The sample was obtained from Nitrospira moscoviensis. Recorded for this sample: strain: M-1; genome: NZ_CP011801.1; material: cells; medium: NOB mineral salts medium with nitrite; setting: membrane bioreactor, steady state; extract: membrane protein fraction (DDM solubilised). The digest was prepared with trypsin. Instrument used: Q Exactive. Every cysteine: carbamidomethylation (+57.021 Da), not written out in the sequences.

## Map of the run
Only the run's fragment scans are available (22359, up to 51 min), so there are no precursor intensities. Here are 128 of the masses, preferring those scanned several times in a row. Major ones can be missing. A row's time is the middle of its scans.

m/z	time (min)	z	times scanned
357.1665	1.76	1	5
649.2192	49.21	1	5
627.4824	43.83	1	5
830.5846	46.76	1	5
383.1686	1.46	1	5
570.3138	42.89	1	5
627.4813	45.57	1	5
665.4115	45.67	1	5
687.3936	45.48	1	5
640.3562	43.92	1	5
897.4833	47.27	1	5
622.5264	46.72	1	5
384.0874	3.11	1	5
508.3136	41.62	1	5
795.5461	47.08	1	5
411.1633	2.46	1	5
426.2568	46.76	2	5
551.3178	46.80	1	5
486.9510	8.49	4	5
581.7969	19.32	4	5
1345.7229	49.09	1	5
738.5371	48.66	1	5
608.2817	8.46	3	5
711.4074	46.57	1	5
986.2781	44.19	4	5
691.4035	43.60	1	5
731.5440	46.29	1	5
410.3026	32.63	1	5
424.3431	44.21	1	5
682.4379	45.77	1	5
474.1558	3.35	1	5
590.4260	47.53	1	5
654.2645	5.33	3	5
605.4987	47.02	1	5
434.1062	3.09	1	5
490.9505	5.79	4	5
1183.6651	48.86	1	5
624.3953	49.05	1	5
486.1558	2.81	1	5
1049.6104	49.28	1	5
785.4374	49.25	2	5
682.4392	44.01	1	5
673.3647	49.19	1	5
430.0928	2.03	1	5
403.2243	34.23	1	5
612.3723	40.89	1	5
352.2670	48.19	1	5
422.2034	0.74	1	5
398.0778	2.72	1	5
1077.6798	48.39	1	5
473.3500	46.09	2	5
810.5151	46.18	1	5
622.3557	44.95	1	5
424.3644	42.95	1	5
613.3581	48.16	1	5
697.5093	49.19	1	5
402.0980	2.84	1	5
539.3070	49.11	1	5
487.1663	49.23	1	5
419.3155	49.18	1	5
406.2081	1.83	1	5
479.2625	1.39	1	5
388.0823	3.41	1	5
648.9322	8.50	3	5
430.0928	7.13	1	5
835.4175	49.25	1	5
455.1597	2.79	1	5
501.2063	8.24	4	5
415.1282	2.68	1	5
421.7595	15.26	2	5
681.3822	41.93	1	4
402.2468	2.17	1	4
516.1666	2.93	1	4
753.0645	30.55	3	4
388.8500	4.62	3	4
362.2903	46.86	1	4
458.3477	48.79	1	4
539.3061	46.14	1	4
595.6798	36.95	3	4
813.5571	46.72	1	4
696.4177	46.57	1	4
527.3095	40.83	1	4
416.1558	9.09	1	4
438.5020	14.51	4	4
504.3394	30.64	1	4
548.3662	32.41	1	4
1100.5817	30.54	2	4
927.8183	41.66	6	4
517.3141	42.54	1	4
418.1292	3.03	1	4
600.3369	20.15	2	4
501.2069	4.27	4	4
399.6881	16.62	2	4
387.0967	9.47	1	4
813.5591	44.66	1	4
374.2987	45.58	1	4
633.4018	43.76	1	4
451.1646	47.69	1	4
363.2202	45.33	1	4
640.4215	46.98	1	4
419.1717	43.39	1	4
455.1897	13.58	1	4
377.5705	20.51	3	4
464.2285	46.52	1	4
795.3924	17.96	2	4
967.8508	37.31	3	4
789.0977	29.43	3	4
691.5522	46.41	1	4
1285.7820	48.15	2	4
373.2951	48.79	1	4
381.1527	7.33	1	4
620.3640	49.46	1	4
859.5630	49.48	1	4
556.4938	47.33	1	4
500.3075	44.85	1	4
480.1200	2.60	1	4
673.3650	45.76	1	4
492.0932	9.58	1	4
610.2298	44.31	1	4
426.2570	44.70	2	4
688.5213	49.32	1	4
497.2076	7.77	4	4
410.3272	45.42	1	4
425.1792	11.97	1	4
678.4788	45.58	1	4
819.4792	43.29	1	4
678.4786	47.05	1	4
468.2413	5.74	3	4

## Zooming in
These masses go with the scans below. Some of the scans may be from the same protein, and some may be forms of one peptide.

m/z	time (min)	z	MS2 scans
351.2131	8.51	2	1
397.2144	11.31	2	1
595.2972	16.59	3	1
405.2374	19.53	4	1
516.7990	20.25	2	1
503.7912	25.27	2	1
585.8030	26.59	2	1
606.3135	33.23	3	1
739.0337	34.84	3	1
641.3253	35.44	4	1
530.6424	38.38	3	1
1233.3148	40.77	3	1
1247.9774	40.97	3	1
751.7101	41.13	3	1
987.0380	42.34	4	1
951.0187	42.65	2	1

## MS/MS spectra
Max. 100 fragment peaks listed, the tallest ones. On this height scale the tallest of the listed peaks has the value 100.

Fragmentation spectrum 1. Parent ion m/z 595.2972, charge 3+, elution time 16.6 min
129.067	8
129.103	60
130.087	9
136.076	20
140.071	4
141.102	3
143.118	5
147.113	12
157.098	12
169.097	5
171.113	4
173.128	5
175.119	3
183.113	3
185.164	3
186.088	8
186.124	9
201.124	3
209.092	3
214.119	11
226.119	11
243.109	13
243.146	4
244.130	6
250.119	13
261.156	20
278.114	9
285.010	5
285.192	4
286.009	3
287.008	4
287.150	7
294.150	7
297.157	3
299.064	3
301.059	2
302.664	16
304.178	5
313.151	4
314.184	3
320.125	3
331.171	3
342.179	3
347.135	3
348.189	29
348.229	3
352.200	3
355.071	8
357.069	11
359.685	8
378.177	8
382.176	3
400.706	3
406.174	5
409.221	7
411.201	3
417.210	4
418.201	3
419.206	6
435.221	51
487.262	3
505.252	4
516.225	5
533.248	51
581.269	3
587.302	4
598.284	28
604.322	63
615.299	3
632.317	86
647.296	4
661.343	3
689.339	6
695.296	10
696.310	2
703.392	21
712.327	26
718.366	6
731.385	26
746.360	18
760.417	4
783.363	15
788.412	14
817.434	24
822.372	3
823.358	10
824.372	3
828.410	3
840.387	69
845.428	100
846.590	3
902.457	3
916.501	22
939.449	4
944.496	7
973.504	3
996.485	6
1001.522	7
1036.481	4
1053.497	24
Peak labels: y1 = 147.113 | y2 = 261.156 | y3 = 348.189 | y4 = 435.221 | y5 = 598.284 | y6 = 712.327 | y7 = 783.363 | y8 = 840.387 | y9 = 939.449 | y10 = 996.485 | y11 = 1053.497 | b2 = 304.178 | b3 = 419.206 | b4 = 533.248 | b5 = 632.317 | b6 = 731.385 | b7 = 788.412 | b8 = 845.428 | b9 = 944.496 | b10 = 1001.522 | y1-H2O = 129.103 | y1-NH3 = 130.087 | y2-H2O = 243.146 | y2-NH3 = 244.130 | y4-H2O = 417.210 | y6-NH3 = 695.296 | y8-H2O = 822.372 | y8-NH3 = 823.358 | b2-NH3 = 287.150 | b4-NH3 = 516.225 | a4 = 505.252 | a5 = 604.322 | a6 = 703.392 | a8 = 817.434 | a9 = 916.501 | internal GA = 129.067 | internal VG = 157.098 | internal AN = 186.088 | internal NV-CO = 186.124 | internal NV = 214.119 | internal GAN = 243.109 | internal NY-CO = 250.119 | internal NY = 278.114 | internal VGAN = 342.179 | internal GANY = 406.174 | imm. Y = 136.076
First choice: FRDNVVGGVGANYSSNK
Probability correct: 99%
From: Porin (NITMOv2_3414, A0A0K2GFS7)

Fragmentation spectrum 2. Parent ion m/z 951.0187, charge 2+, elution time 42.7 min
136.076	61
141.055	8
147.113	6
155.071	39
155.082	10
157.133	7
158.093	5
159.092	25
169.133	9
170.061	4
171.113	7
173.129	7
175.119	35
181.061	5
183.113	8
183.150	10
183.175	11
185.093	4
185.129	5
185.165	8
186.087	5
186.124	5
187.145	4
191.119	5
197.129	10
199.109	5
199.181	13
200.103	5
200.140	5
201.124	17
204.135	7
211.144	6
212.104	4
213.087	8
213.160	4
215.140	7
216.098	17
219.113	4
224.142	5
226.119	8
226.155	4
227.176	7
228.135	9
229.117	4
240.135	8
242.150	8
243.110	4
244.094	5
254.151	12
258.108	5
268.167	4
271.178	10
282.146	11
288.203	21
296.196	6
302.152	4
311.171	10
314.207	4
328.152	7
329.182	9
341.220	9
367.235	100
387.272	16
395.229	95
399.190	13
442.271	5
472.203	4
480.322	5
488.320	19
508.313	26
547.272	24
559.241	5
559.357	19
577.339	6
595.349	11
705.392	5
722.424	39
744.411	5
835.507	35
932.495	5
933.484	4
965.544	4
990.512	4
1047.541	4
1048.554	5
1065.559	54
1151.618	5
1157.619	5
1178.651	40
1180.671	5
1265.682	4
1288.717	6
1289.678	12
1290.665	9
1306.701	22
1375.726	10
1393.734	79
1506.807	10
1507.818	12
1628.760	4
Peak labels: y1 = 175.119 | y2 = 288.203 | y3 = 387.272 | y4 = 488.320 | y5 = 559.357 | y6 = 722.424 | y7 = 835.507 | y9 = 1065.559 | y10 = 1178.651 | y11 = 1306.701 | y12 = 1393.734 | y13 = 1506.807 | b3 = 282.146 | b4 = 395.229 | b5 = 508.313 | b6 = 595.349 | y1-NH3 = 158.093 | y2-NH3 = 271.178 | y9-H2O = 1047.541 | y11-NH3 = 1289.678 | y12-H2O = 1375.726 | b6-H2O = 577.339 | b7-H2O = 705.392 | a3 = 254.151 | a4 = 367.235 | a5 = 480.322 | internal GL = 171.113 | internal LS-CO = 173.129 | internal LS-H2O = 183.113 | internal VL-CO = 185.165 | internal LL-CO = 199.181 | internal LS = 201.124 | internal VL = 213.160 | internal SQ = 216.098 | internal LL = 227.176 | internal LD = 229.117 | internal QL = 242.150 | internal LLS-H2O = 296.196 | internal LSQ-H2O = 311.171 | internal LLS = 314.207 | internal LSQ = 329.182 | internal QLDD = 472.203 | imm. Y = 136.076 | y13 isotope = 1507.818
First choice: [-17.0265]-QGLLLSQLDDIYATVLR
Probability correct: 90%
From: Putative Oligoendopeptidase F (NITMOv2_3603, A0A0K2GGB6)

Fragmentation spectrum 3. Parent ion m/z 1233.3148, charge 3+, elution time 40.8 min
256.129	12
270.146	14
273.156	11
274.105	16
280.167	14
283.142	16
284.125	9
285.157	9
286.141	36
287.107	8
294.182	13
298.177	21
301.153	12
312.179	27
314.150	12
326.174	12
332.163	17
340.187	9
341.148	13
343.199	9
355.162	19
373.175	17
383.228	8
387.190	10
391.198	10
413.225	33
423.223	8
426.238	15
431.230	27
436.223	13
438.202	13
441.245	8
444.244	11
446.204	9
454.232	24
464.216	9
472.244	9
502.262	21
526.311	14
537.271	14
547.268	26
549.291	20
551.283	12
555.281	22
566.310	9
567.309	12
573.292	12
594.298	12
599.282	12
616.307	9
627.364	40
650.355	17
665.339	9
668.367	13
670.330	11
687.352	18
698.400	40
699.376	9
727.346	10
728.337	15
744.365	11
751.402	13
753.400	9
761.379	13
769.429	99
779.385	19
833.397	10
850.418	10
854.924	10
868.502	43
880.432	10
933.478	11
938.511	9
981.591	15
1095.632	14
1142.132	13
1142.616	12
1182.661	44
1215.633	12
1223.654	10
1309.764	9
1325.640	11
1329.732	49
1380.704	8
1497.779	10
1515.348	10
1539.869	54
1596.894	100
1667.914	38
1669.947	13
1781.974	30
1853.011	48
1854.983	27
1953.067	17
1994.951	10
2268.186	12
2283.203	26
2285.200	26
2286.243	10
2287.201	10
Peak labels: y2 = 312.179 | y3 = 413.225 | y4 = 526.311 | y5 = 627.364 | y6 = 698.400 | y7 = 769.429 | y8 = 868.502 | y9 = 981.591 | y10 = 1095.632 | y11 = 1182.661 | y12 = 1329.732 | y14 = 1539.869 | y15 = 1596.894 | y16 = 1667.914 | y17 = 1781.974 | y18 = 1853.011 | y22 = 2283.203 | y22++ = 1142.132 | y23++ = 1223.654 | b3 = 286.141 | b4 = 373.175 | b5 = 472.244 | b6 = 573.292 | y8-NH3++ = 426.238 | b4-H2O = 355.162 | b5-H2O = 454.232 | b6-H2O = 555.281 | b7-H2O = 668.367 | a5 = 444.244 | internal VAN = 285.157 | internal SGGV = 301.153 | internal PSF-H2O = 314.150 | internal PSF = 332.163 | internal VAAT = 343.199 | internal PSFV = 431.230
First choice: GLDSVTLTYSGGVYPSFVANAGPIFSNLVAATLTHR picked at isotope +2
Probability correct: 99%
From: Porin (NITMOv2_3414, A0A0K2GFS7)

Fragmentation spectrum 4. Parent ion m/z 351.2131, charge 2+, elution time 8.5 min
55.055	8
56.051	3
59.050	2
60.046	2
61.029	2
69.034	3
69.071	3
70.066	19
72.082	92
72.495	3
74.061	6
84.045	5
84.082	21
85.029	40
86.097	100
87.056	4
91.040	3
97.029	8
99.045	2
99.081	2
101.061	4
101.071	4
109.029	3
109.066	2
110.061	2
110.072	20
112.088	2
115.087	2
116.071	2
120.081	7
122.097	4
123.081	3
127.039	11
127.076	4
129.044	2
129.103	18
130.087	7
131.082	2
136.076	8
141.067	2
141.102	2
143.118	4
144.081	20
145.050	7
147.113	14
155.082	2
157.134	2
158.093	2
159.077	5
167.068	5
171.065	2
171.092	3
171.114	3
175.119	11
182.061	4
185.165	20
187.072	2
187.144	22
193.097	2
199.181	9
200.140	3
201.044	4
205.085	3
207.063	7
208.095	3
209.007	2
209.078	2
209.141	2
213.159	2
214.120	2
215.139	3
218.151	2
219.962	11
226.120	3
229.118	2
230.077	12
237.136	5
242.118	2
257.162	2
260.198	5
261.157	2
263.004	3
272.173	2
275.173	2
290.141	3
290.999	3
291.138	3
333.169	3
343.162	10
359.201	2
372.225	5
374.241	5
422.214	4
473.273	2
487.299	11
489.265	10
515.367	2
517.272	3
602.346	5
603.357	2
Peak labels: -
First choice: unknown

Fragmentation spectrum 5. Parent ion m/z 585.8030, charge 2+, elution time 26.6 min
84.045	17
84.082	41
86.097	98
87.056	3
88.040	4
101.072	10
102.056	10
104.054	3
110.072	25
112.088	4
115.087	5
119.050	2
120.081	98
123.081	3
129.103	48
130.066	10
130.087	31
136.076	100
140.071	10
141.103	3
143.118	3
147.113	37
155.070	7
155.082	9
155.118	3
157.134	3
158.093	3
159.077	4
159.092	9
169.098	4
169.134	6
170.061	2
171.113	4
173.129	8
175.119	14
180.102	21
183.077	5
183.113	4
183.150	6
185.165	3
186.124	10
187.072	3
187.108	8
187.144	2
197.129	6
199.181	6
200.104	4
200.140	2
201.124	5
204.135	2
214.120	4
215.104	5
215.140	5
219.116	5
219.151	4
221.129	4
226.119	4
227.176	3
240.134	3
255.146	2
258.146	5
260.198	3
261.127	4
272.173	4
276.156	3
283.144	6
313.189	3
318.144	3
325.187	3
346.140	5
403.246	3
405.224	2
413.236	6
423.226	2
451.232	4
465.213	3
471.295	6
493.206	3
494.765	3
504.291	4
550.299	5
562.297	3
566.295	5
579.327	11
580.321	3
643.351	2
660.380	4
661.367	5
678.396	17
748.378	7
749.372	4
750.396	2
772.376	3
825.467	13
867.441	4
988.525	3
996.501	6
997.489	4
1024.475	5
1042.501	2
Peak labels: y1 = 147.113 | y2 = 276.156 | y3 = 423.226 | y4 = 579.327 | y5 = 678.396 | y6 = 825.467 | y6++ = 413.236 | y7 = 988.525 | y7++ = 494.765 | b2 = 183.077 | b3 = 346.140 | b4 = 493.206 | b6 = 748.378 | y1-H2O = 129.103 | y1-NH3 = 130.087 | y2-H2O = 258.146 | y4-NH3 = 562.297 | y5-H2O = 660.380 | y5-NH3 = 661.367 | a1 = 84.045 | a2 = 155.082 | a3 = 318.144 | a4 = 465.213 | internal FVR = 403.246 | imm. K-NH3 = 84.082 | imm. Q = 101.072 | imm. E = 102.056 | imm. R-NH3 = 112.088 | imm. F = 120.081 | imm. Y = 136.076
First choice: [-17.0265]-QAYFVRFEK
Probability correct: 99%
From: Putative Oligoendopeptidase F (NITMOv2_3603, A0A0K2GGB6)

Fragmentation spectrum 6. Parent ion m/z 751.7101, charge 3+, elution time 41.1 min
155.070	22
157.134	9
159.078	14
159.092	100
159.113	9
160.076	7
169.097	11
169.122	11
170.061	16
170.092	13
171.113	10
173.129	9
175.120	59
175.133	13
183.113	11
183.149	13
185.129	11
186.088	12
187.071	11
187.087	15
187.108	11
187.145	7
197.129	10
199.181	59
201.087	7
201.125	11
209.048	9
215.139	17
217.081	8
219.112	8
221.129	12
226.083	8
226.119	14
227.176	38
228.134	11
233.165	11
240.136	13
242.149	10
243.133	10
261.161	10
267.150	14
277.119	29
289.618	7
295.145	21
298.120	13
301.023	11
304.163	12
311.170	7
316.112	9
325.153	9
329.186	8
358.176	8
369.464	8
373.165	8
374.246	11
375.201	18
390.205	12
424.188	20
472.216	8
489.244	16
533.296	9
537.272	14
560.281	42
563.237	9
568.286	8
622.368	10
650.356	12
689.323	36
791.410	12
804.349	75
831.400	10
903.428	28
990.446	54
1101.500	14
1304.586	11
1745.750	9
Peak labels: y1 = 175.120 | y2 = 304.163 | y3 = 375.201 | y4 = 489.244 | y5 = 560.281 | y6 = 689.323 | y7 = 804.349 | y8 = 903.428 | y9 = 990.446 | y11 = 1304.586 | b2 = 227.176 | b3 = 374.246 | b5 = 650.356 | y3-NH3 = 358.176 | y4-NH3 = 472.216 | a2 = 199.181 | internal SV-CO = 159.113 | internal SV-H2O = 169.097 | internal AN = 186.088 | internal SV = 187.108 | internal EA = 201.087 | internal EL-CO = 215.139 | internal LF-CO = 233.165 | internal EL = 243.133 | internal LF = 261.161 | internal FF-CO = 267.150 | internal FE = 277.119 | internal FF = 295.145 | internal WW = 373.165 | internal FEL = 390.205 | internal FFE = 424.188 | internal LFFE = 537.272 | imm. W = 159.092
First choice: LLFFELWWQSVDEANAER
Probability correct: 99%
From: Putative Oligoendopeptidase F (NITMOv2_3603, A0A0K2GGB6)

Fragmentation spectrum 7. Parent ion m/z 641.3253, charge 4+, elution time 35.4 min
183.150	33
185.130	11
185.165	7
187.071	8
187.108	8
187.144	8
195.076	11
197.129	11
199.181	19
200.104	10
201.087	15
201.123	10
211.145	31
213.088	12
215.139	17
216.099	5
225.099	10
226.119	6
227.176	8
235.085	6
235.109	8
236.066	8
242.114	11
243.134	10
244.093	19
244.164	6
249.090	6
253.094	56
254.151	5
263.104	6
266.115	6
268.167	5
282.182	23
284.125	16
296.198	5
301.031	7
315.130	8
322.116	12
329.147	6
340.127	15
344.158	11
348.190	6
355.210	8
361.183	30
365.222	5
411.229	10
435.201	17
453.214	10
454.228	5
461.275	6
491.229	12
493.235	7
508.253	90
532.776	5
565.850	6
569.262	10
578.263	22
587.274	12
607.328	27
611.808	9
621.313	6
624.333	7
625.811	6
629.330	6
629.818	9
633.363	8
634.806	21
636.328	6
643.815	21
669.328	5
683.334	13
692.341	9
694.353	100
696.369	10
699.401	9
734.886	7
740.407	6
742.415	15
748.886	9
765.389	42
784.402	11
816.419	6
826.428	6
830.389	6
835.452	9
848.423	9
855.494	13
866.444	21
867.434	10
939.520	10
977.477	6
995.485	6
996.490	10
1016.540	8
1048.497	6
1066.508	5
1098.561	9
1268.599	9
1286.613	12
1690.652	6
Peak labels: y3 = 361.183 | y4 = 508.253 | y5 = 607.328 | y6 = 694.353 | y7 = 765.389 | y8 = 866.444 | y9 = 995.485 | y10 = 1066.508 | y17+++ = 621.313 | y22+++ = 816.419 | b2 = 253.094 | b3 = 340.127 | b4 = 453.214 | b8++ = 493.235 | b10++ = 587.274 | b11 = 1286.613 | b11++ = 643.815 | b12++ = 692.341 | b13++ = 748.886 | b14++ = 784.402 | y3-NH3 = 344.158 | y4-NH3 = 491.229 | y8-H2O = 848.423 | y9-H2O = 977.477 | y10-H2O = 1048.497 | y12-H2O++ = 629.818 | b2-H2O = 235.085 | b3-H2O = 322.116 | b4-H2O = 435.201 | b7-H2O = 830.389 | b10-H2O++ = 578.263 | b11-H2O = 1268.599 | b11-H2O++ = 634.806 | b12-H2O++ = 683.334 | a2 = 225.099 | internal LP-CO = 183.150 | internal LA = 185.130 | internal GE = 187.071 | internal SV = 187.108 | internal TL-CO = 187.144 | internal TL-H2O = 197.129 | internal AE = 201.087 | internal SI = 201.123 | internal LP = 211.145 | internal TL = 215.139 | internal PLA = 282.182 | internal SIF = 348.190 | internal PLAE = 411.229
First choice: DHSIFTFHSTLPLAETASVFGER
Probability correct: 99%
From: Putative Oligoendopeptidase F (NITMOv2_3603, A0A0K2GGB6)

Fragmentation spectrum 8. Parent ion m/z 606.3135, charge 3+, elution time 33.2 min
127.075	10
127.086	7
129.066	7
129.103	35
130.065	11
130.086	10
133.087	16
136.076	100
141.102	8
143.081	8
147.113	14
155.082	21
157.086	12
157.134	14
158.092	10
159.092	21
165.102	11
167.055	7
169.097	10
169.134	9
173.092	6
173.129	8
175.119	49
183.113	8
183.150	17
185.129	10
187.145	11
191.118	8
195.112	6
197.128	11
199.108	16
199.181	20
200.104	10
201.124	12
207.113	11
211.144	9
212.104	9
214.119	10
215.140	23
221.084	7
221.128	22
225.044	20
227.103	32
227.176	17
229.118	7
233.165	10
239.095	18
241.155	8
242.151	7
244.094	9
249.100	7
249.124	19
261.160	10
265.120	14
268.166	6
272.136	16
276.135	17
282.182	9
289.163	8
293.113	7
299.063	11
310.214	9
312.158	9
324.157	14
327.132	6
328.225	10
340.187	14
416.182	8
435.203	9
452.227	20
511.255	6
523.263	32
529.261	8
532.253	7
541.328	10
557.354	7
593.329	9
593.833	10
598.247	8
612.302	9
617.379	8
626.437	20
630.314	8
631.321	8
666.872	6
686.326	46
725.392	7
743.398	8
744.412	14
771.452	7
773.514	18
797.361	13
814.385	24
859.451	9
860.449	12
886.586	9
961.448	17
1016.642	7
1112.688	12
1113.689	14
Peak labels: y1 = 175.119 | y2 = 289.163 | y3 = 452.227 | y4 = 523.263 | y5 = 686.326 | y6 = 814.385 | y7 = 961.448 | b2 = 215.140 | b5 = 529.261 | b6 = 630.314 | b7 = 743.398 | y1-NH3 = 158.092 | y2-NH3 = 272.136 | y3-NH3 = 435.203 | y6-NH3 = 797.361 | b2-H2O = 197.128 | b3-H2O = 268.166 | b5-H2O = 511.255 | b6-H2O = 612.302 | b7-H2O = 725.392 | a2 = 187.145 | internal TIL-H2O = 310.214 | internal TIL = 328.225 | internal TAQD = 416.182 | imm. Y = 136.076
First choice: LTAQDTILFQYAYNR
Probability correct: 99%
From: Porin (NITMOv2_3414, A0A0K2GFS7)

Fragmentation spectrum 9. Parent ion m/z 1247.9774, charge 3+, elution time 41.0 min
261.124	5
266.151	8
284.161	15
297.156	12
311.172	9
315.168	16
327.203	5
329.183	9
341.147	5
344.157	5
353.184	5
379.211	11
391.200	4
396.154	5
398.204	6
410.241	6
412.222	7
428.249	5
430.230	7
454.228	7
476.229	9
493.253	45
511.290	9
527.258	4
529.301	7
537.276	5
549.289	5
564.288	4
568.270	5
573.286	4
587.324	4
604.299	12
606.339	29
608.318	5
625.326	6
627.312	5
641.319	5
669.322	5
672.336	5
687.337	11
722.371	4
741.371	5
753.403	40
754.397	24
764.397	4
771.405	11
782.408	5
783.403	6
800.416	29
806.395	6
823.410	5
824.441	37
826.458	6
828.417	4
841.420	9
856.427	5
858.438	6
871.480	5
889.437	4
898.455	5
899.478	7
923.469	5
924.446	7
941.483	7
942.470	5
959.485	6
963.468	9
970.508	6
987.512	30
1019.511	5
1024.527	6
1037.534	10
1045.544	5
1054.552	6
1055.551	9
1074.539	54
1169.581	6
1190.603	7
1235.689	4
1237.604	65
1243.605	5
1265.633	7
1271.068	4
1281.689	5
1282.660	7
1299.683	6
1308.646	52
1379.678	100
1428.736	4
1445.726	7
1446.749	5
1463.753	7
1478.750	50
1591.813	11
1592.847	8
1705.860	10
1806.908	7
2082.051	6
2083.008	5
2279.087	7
Peak labels: y3 = 379.211 | y4 = 493.253 | y5 = 606.339 | y6 = 753.403 | y7 = 824.441 | y8 = 987.512 | y9 = 1074.539 | y10 = 1237.604 | y11 = 1308.646 | y12 = 1379.678 | y13 = 1478.750 | y14 = 1591.813 | y15 = 1705.860 | y16 = 1806.908 | y19 = 2082.051 | b3 = 315.168 | b4 = 428.249 | b5 = 529.301 | b7 = 771.405 | b8 = 858.438 | b9 = 959.485 | b13 = 1299.683 | y4-NH3 = 476.229 | b3-H2O = 297.156 | b4-H2O = 410.241 | b5-H2O = 511.290 | b6-H2O = 625.326 | b8-NH3 = 841.420 | b9-H2O = 941.483 | b9-NH3 = 942.470 | b10-H2O = 1054.552 | b10-NH3 = 1055.551 | b12-NH3 = 1169.581 | b13-H2O = 1281.689 | b13-NH3 = 1282.660 | b14-NH3 = 1445.726 | internal YP = 261.124 | internal PVS-H2O = 266.151 | internal PVS = 284.161 | internal NTL-H2O = 311.172 | internal NLV = 327.203 | internal NTL = 329.183 | internal TNQ = 344.157 | internal GGLY = 391.200 | internal NTLT = 430.230
First choice: VNTLTNQSTIGGLYPVSSTTNLVAAYSYAFINFGR picked at isotope +2
Probability correct: 99%
From: Porin (NITMOv2_3414, A0A0K2GFS7)

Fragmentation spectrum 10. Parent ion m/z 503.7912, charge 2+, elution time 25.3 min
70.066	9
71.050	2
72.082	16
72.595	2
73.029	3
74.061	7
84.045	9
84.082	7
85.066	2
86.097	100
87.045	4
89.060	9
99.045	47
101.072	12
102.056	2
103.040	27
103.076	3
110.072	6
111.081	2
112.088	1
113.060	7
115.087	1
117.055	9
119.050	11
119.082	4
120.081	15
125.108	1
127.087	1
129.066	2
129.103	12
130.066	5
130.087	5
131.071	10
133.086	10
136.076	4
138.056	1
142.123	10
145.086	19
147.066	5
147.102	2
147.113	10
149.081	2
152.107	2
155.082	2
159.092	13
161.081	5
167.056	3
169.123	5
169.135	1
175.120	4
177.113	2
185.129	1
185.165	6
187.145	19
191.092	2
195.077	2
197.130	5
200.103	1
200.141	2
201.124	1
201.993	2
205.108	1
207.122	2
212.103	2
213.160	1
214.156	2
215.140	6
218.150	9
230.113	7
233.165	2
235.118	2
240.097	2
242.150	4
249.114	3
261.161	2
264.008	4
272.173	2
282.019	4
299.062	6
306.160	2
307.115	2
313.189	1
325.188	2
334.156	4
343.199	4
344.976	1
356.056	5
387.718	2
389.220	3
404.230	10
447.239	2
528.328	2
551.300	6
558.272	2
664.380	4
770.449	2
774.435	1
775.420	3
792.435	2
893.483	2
Peak labels: y1 = 147.113 | y2 = 218.150 | y3 = 404.230 | y4 = 551.300 | y5 = 664.380 | y6 = 792.435 | y7 = 893.483 | b2 = 215.140 | b3 = 343.199 | y1-H2O = 129.103 | y1-NH3 = 130.087 | y2-H2O = 200.141 | y2-NH3 = 201.124 | y6-NH3 = 775.420 | b2-H2O = 197.130 | b3-H2O = 325.188 | a2 = 187.145 | internal QLF = 389.220 | internal LFW = 447.239 | imm. T = 74.061 | imm. Q-NH3 = 84.045 | imm. K-NH3 = 84.082 | imm. L/I = 86.097 | imm. Q = 101.072 | imm. F = 120.081 | imm. W = 159.092
First choice: ITQLFWAK
Probability correct: 99%
From: Lipoprotein (NITMOv2_0841, A0A0K2G8H7)

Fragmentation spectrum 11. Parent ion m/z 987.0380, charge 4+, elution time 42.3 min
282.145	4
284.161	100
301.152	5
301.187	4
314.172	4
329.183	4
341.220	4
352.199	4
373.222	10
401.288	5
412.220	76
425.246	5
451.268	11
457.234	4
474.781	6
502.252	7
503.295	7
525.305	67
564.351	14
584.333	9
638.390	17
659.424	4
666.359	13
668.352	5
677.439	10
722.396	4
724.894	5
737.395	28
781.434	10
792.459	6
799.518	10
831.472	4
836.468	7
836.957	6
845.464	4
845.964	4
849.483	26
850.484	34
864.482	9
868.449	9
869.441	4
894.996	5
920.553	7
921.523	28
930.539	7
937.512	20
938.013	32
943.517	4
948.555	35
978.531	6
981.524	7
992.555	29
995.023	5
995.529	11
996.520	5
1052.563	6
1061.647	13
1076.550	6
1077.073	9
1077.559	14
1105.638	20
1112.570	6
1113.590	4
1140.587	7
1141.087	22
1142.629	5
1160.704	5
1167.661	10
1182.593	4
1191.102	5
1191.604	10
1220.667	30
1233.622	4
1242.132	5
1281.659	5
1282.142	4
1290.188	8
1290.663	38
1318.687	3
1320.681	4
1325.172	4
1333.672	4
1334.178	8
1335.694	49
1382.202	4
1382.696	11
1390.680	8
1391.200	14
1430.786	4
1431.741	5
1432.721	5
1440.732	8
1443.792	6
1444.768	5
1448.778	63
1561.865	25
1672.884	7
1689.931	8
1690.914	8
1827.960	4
Peak labels: -
First choice: no confident match

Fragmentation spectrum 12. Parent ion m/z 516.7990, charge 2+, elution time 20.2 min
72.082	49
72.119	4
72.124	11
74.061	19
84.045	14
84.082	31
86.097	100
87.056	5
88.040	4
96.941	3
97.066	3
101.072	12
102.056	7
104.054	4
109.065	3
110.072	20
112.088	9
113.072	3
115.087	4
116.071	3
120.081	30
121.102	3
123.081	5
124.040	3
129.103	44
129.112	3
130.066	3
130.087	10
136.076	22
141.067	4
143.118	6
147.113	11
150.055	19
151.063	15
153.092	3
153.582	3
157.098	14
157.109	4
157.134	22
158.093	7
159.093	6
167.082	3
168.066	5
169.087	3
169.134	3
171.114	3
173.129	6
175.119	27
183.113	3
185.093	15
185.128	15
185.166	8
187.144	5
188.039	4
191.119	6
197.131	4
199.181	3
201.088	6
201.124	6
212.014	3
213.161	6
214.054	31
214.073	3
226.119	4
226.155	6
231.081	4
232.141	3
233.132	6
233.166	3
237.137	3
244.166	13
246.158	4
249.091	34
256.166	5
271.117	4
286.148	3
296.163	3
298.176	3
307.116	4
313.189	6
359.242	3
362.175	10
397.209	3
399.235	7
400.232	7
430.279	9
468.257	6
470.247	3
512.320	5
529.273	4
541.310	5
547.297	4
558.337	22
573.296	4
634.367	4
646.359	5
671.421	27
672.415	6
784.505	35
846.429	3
Peak labels: y1 = 175.119 | y2 = 246.158 | y3 = 359.242 | y4 = 430.279 | y5 = 558.337 | y6 = 671.421 | y7 = 784.505 | b2 = 249.091 | b3 = 362.175 | y1-H2O = 157.109 | y1-NH3 = 158.093 | y5-NH3 = 541.310 | b2-CH4SO = 185.093 | b2-H2O = 231.081 | b3-CH4SO = 298.176 | a1 = 74.061 | internal AIA = 256.166 | internal LQA = 313.189 | imm. Q-NH3 = 84.045 | imm. L/I = 86.097 | imm. Q = 101.072 | imm. M = 104.054 | imm. R-NH3 = 112.088
First choice: TM[+15.9949]LLQAIAR
Probability correct: 99%
From: Transcription termination factor Rho (rho, A0A0K2G8R5)

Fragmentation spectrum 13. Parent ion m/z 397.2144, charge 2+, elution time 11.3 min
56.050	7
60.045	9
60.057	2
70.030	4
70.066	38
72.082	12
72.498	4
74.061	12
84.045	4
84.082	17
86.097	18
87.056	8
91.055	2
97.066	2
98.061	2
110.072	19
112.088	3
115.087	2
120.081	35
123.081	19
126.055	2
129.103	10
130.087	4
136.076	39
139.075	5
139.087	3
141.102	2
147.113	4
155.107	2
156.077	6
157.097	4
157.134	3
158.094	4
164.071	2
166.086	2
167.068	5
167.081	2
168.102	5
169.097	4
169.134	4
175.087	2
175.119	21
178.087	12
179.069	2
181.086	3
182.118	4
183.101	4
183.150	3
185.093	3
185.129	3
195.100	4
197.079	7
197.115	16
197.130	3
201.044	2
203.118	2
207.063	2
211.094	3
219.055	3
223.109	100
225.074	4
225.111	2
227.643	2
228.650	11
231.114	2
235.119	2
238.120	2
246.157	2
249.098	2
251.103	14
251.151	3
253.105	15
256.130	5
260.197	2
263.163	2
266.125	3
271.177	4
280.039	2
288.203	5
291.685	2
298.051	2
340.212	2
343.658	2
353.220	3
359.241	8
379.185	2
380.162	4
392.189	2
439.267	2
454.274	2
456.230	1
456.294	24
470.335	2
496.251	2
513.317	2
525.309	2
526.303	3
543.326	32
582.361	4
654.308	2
Peak labels: y1 = 175.119 | y2 = 288.203 | y3 = 359.241 | y4 = 456.294 | y4++ = 228.650 | y5 = 543.326 | b2 = 251.103 | y1-NH3 = 158.094 | y2-NH3 = 271.177 | y4-NH3 = 439.267 | y5-NH3 = 526.303 | y5-H2O++ = 263.163 | a1 = 60.045 | a2 = 223.109 | internal PA-CO = 141.102 | internal SP-CO = 157.097 | internal AL-CO = 157.134 | internal SP-H2O = 167.081 | internal PA = 169.097 | internal SP = 185.093 | internal AL = 185.129 | internal SPA-H2O = 238.120 | internal SPA = 256.130 | imm. P = 70.066 | imm. L/I = 86.097 | imm. R-NH3 = 112.088 | imm. Y = 136.076
First choice: SYSPALR
Probability correct: 98%
From: Porin (NITMOv2_3414, A0A0K2GFS7)

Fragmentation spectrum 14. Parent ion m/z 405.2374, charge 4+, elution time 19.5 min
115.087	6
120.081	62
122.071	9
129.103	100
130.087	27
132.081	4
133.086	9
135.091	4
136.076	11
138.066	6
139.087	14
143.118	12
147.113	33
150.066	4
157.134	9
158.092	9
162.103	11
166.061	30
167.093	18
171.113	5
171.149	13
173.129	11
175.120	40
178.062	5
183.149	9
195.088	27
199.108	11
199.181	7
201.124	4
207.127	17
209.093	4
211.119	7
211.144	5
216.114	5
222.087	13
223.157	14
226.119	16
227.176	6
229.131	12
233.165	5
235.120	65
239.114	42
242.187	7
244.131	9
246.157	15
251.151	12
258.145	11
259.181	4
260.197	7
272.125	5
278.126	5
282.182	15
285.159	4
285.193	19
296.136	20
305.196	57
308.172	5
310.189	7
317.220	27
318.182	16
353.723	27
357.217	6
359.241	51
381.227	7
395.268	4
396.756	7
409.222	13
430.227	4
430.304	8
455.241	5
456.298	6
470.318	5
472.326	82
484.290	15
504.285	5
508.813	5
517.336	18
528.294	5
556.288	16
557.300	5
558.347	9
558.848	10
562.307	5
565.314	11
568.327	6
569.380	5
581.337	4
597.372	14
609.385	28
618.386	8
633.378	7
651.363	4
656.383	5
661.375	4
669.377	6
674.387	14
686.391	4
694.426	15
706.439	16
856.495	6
Peak labels: y1 = 175.120 | y2 = 246.157 | y3 = 359.241 | y4 = 472.326 | y5 = 609.385 | y5++ = 305.196 | y6 = 706.439 | y6++ = 353.723 | b2 = 239.114 | b3 = 296.136 | b4 = 409.222 | b5 = 556.288 | b6 = 669.377 | y1-NH3 = 158.092 | y2-NH3 = 229.131 | b3-H2O = 278.126 | b6-H2O = 651.363 | a2 = 211.119 | a4 = 381.227 | a5 = 528.294 | internal HGL = 308.172 | internal GLF = 318.182 | internal LKD = 357.217 | internal HGLF = 455.241 | internal FLKD = 504.285 | imm. F = 120.081
First choice: THGLFLKDPHLLAR
Probability correct: 99%
From: Putative thiol peroxidase (Modular protein) (NITMOv2_1093, A0A0K2G9J1)
Probable second peptide in the scan: VVRELTSLGLK [z=3] - y1 = 147.113 | y2 = 260.197 | y3 = 317.220 | y4 = 430.304 | b4 = 484.290 | y5 = 517.336 | b5 = 597.372 | y6 = 618.386

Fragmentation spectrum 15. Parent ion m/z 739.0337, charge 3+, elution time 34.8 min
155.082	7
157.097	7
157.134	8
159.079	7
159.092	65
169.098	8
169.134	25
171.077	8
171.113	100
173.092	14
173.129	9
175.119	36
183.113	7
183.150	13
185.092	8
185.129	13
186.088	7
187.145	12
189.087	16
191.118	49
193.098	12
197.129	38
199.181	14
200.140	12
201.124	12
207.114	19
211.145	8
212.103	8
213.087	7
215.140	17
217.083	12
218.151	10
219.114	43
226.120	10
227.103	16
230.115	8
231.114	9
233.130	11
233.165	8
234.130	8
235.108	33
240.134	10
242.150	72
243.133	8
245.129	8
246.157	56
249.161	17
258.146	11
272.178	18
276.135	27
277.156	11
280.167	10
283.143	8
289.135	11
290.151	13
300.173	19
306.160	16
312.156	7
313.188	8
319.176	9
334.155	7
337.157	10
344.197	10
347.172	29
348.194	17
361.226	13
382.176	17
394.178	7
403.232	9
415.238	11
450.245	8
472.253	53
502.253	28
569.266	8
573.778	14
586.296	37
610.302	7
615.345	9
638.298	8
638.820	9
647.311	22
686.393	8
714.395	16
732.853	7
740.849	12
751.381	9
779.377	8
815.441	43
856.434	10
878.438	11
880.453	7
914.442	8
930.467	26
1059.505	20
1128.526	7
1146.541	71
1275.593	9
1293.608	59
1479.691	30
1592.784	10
Peak labels: y1 = 175.119 | y2 = 246.157 | y4 = 472.253 | y5 = 586.296 | y6 = 714.395 | y7 = 815.441 | y8 = 930.467 | y9 = 1059.505 | y10 = 1146.541 | y10++ = 573.778 | y11 = 1293.608 | y11++ = 647.311 | y12 = 1479.691 | y13 = 1592.784 | b2 = 171.113 | b3 = 242.150 | y5-NH3 = 569.266 | y10-H2O = 1128.526 | y11-H2O = 1275.593 | y11-H2O++ = 638.298 | internal SE-CO = 189.087 | internal AF-CO = 191.118 | internal AY-CO = 207.114 | internal NP = 212.103 | internal SE = 217.083 | internal AF = 219.114 | internal PE = 227.103 | internal AY = 235.108 | internal YL-CO = 249.161 | internal LW-CO = 272.178 | internal GAF = 276.135 | internal YL = 277.156 | internal AFA = 290.151 | internal LW = 300.173 | internal WF-CO = 306.160 | internal WF = 334.155 | internal GAFA = 347.172 | internal AYL = 348.194 | internal FAY = 382.176 | internal YLWF = 610.302 | imm. W = 159.092
First choice: LGAFAYLWFSEDTKNPEAR
Probability correct: 99%
From: Putative Oligoendopeptidase F (NITMOv2_3603, A0A0K2GGB6)

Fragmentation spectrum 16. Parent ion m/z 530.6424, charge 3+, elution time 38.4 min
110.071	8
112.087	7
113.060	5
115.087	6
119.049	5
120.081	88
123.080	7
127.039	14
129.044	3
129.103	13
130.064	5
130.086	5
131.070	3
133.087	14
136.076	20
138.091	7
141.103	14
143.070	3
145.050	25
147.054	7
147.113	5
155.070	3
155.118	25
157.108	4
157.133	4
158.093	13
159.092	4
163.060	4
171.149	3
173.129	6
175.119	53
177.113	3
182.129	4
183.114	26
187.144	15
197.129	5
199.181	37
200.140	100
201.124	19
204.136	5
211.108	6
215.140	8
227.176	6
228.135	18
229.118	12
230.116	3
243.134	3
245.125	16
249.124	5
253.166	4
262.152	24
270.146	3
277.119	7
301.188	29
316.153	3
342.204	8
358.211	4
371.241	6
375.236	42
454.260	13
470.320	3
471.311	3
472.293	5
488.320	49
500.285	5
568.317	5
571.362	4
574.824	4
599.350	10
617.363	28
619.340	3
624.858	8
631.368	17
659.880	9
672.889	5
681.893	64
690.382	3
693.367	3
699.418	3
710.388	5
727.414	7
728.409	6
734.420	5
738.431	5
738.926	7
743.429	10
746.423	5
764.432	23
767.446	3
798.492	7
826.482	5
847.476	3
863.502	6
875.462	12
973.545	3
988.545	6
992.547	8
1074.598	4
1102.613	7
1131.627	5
Peak labels: y1 = 175.119 | y2 = 262.152 | y3 = 375.236 | y4 = 488.320 | y5 = 617.363 | y6 = 764.432 | y7 = 863.502 | y8 = 992.547 | y9++ = 574.824 | y10++ = 631.368 | y11++ = 681.893 | y12++ = 738.431 | b2 = 228.135 | b6 = 727.414 | b7 = 826.482 | b8 = 973.545 | y1-H2O = 157.108 | y1-NH3 = 158.093 | y2-NH3 = 245.125 | y3-NH3 = 358.211 | y5-H2O = 599.350 | y6-H2O = 746.423 | y9-NH3 = 1131.627 | y11-H2O++ = 672.889 | b2-NH3 = 211.108 | b6-NH3 = 710.388 | a2 = 200.140 | a3 = 301.188 | a6 = 699.418 | internal LS-CO = 173.129 | internal LS-H2O = 183.114 | internal LT-CO = 187.144 | internal LT-H2O = 197.129 | internal IL-CO = 199.181 | internal LS = 201.124 | internal LT = 215.140 | internal IL = 227.176 | internal EV = 229.118 | internal EI = 243.134 | internal FE-CO = 249.124 | internal FE = 277.119 | internal TLR = 371.241 | internal TLRE = 500.285 | imm. R-NH3 = 112.087 | imm. F = 120.081 | y12++ isotope = 738.926
First choice: NLTLREVFEILSR
Probability correct: 99%
From: Putative dihydroflavonol-4-reductase (dfrA, A0A0K2G7R6)

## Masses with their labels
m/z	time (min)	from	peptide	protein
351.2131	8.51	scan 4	not assigned	-
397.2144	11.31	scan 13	SYSPALR	Porin (A0A0K2GFS7)
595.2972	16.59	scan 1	FRDNVVGGVGANYSSNK	Porin (A0A0K2GFS7)
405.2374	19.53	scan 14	THGLFLKDPHLLAR	Putative thiol peroxidase (Modular protein) (A0A0K2G9J1)
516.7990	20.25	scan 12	TM[+15.9949]LLQAIAR	rho
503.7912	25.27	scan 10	ITQLFWAK	Lipoprotein (A0A0K2G8H7)
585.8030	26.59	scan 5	[-17.0265]-QAYFVRFEK	Putative Oligoendopeptidase F (A0A0K2GGB6)
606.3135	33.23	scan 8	LTAQDTILFQYAYNR	Porin (A0A0K2GFS7)
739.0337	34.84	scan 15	LGAFAYLWFSEDTKNPEAR	Putative Oligoendopeptidase F (A0A0K2GGB6)
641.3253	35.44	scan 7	DHSIFTFHSTLPLAETASVFGER	Putative Oligoendopeptidase F (A0A0K2GGB6)
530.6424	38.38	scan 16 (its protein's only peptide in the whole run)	NLTLREVFEILSR	dfrA (rests on one peptide)
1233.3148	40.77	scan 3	GLDSVTLTYSGGVYPSFVANAGPIFSNLVAATLTHR picked at isotope +2	Porin (A0A0K2GFS7)
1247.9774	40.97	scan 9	VNTLTNQSTIGGLYPVSSTTNLVAAYSYAFINFGR picked at isotope +2	Porin (A0A0K2GFS7)
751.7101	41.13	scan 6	LLFFELWWQSVDEANAER	Putative Oligoendopeptidase F (A0A0K2GGB6)
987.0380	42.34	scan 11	not assigned	-
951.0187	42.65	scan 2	[-17.0265]-QGLLLSQLDDIYATVLR	Putative Oligoendopeptidase F (A0A0K2GGB6)

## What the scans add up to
- Scans 1, 3, 8, 9 and 13: 5 peptides of Porin (NITMOv2_3414, A0A0K2GFS7). These scans cover residues 233-267, 293-307, 330-336 and 371-423 of its 491 residues.
- Scans 2, 5, 6, 7 and 15: 5 peptides of Putative Oligoendopeptidase F (NITMOv2_3603, A0A0K2GGB6). These scans cover residues 84-102, 119-136, 409-431 and 448-473 of its 603 residues.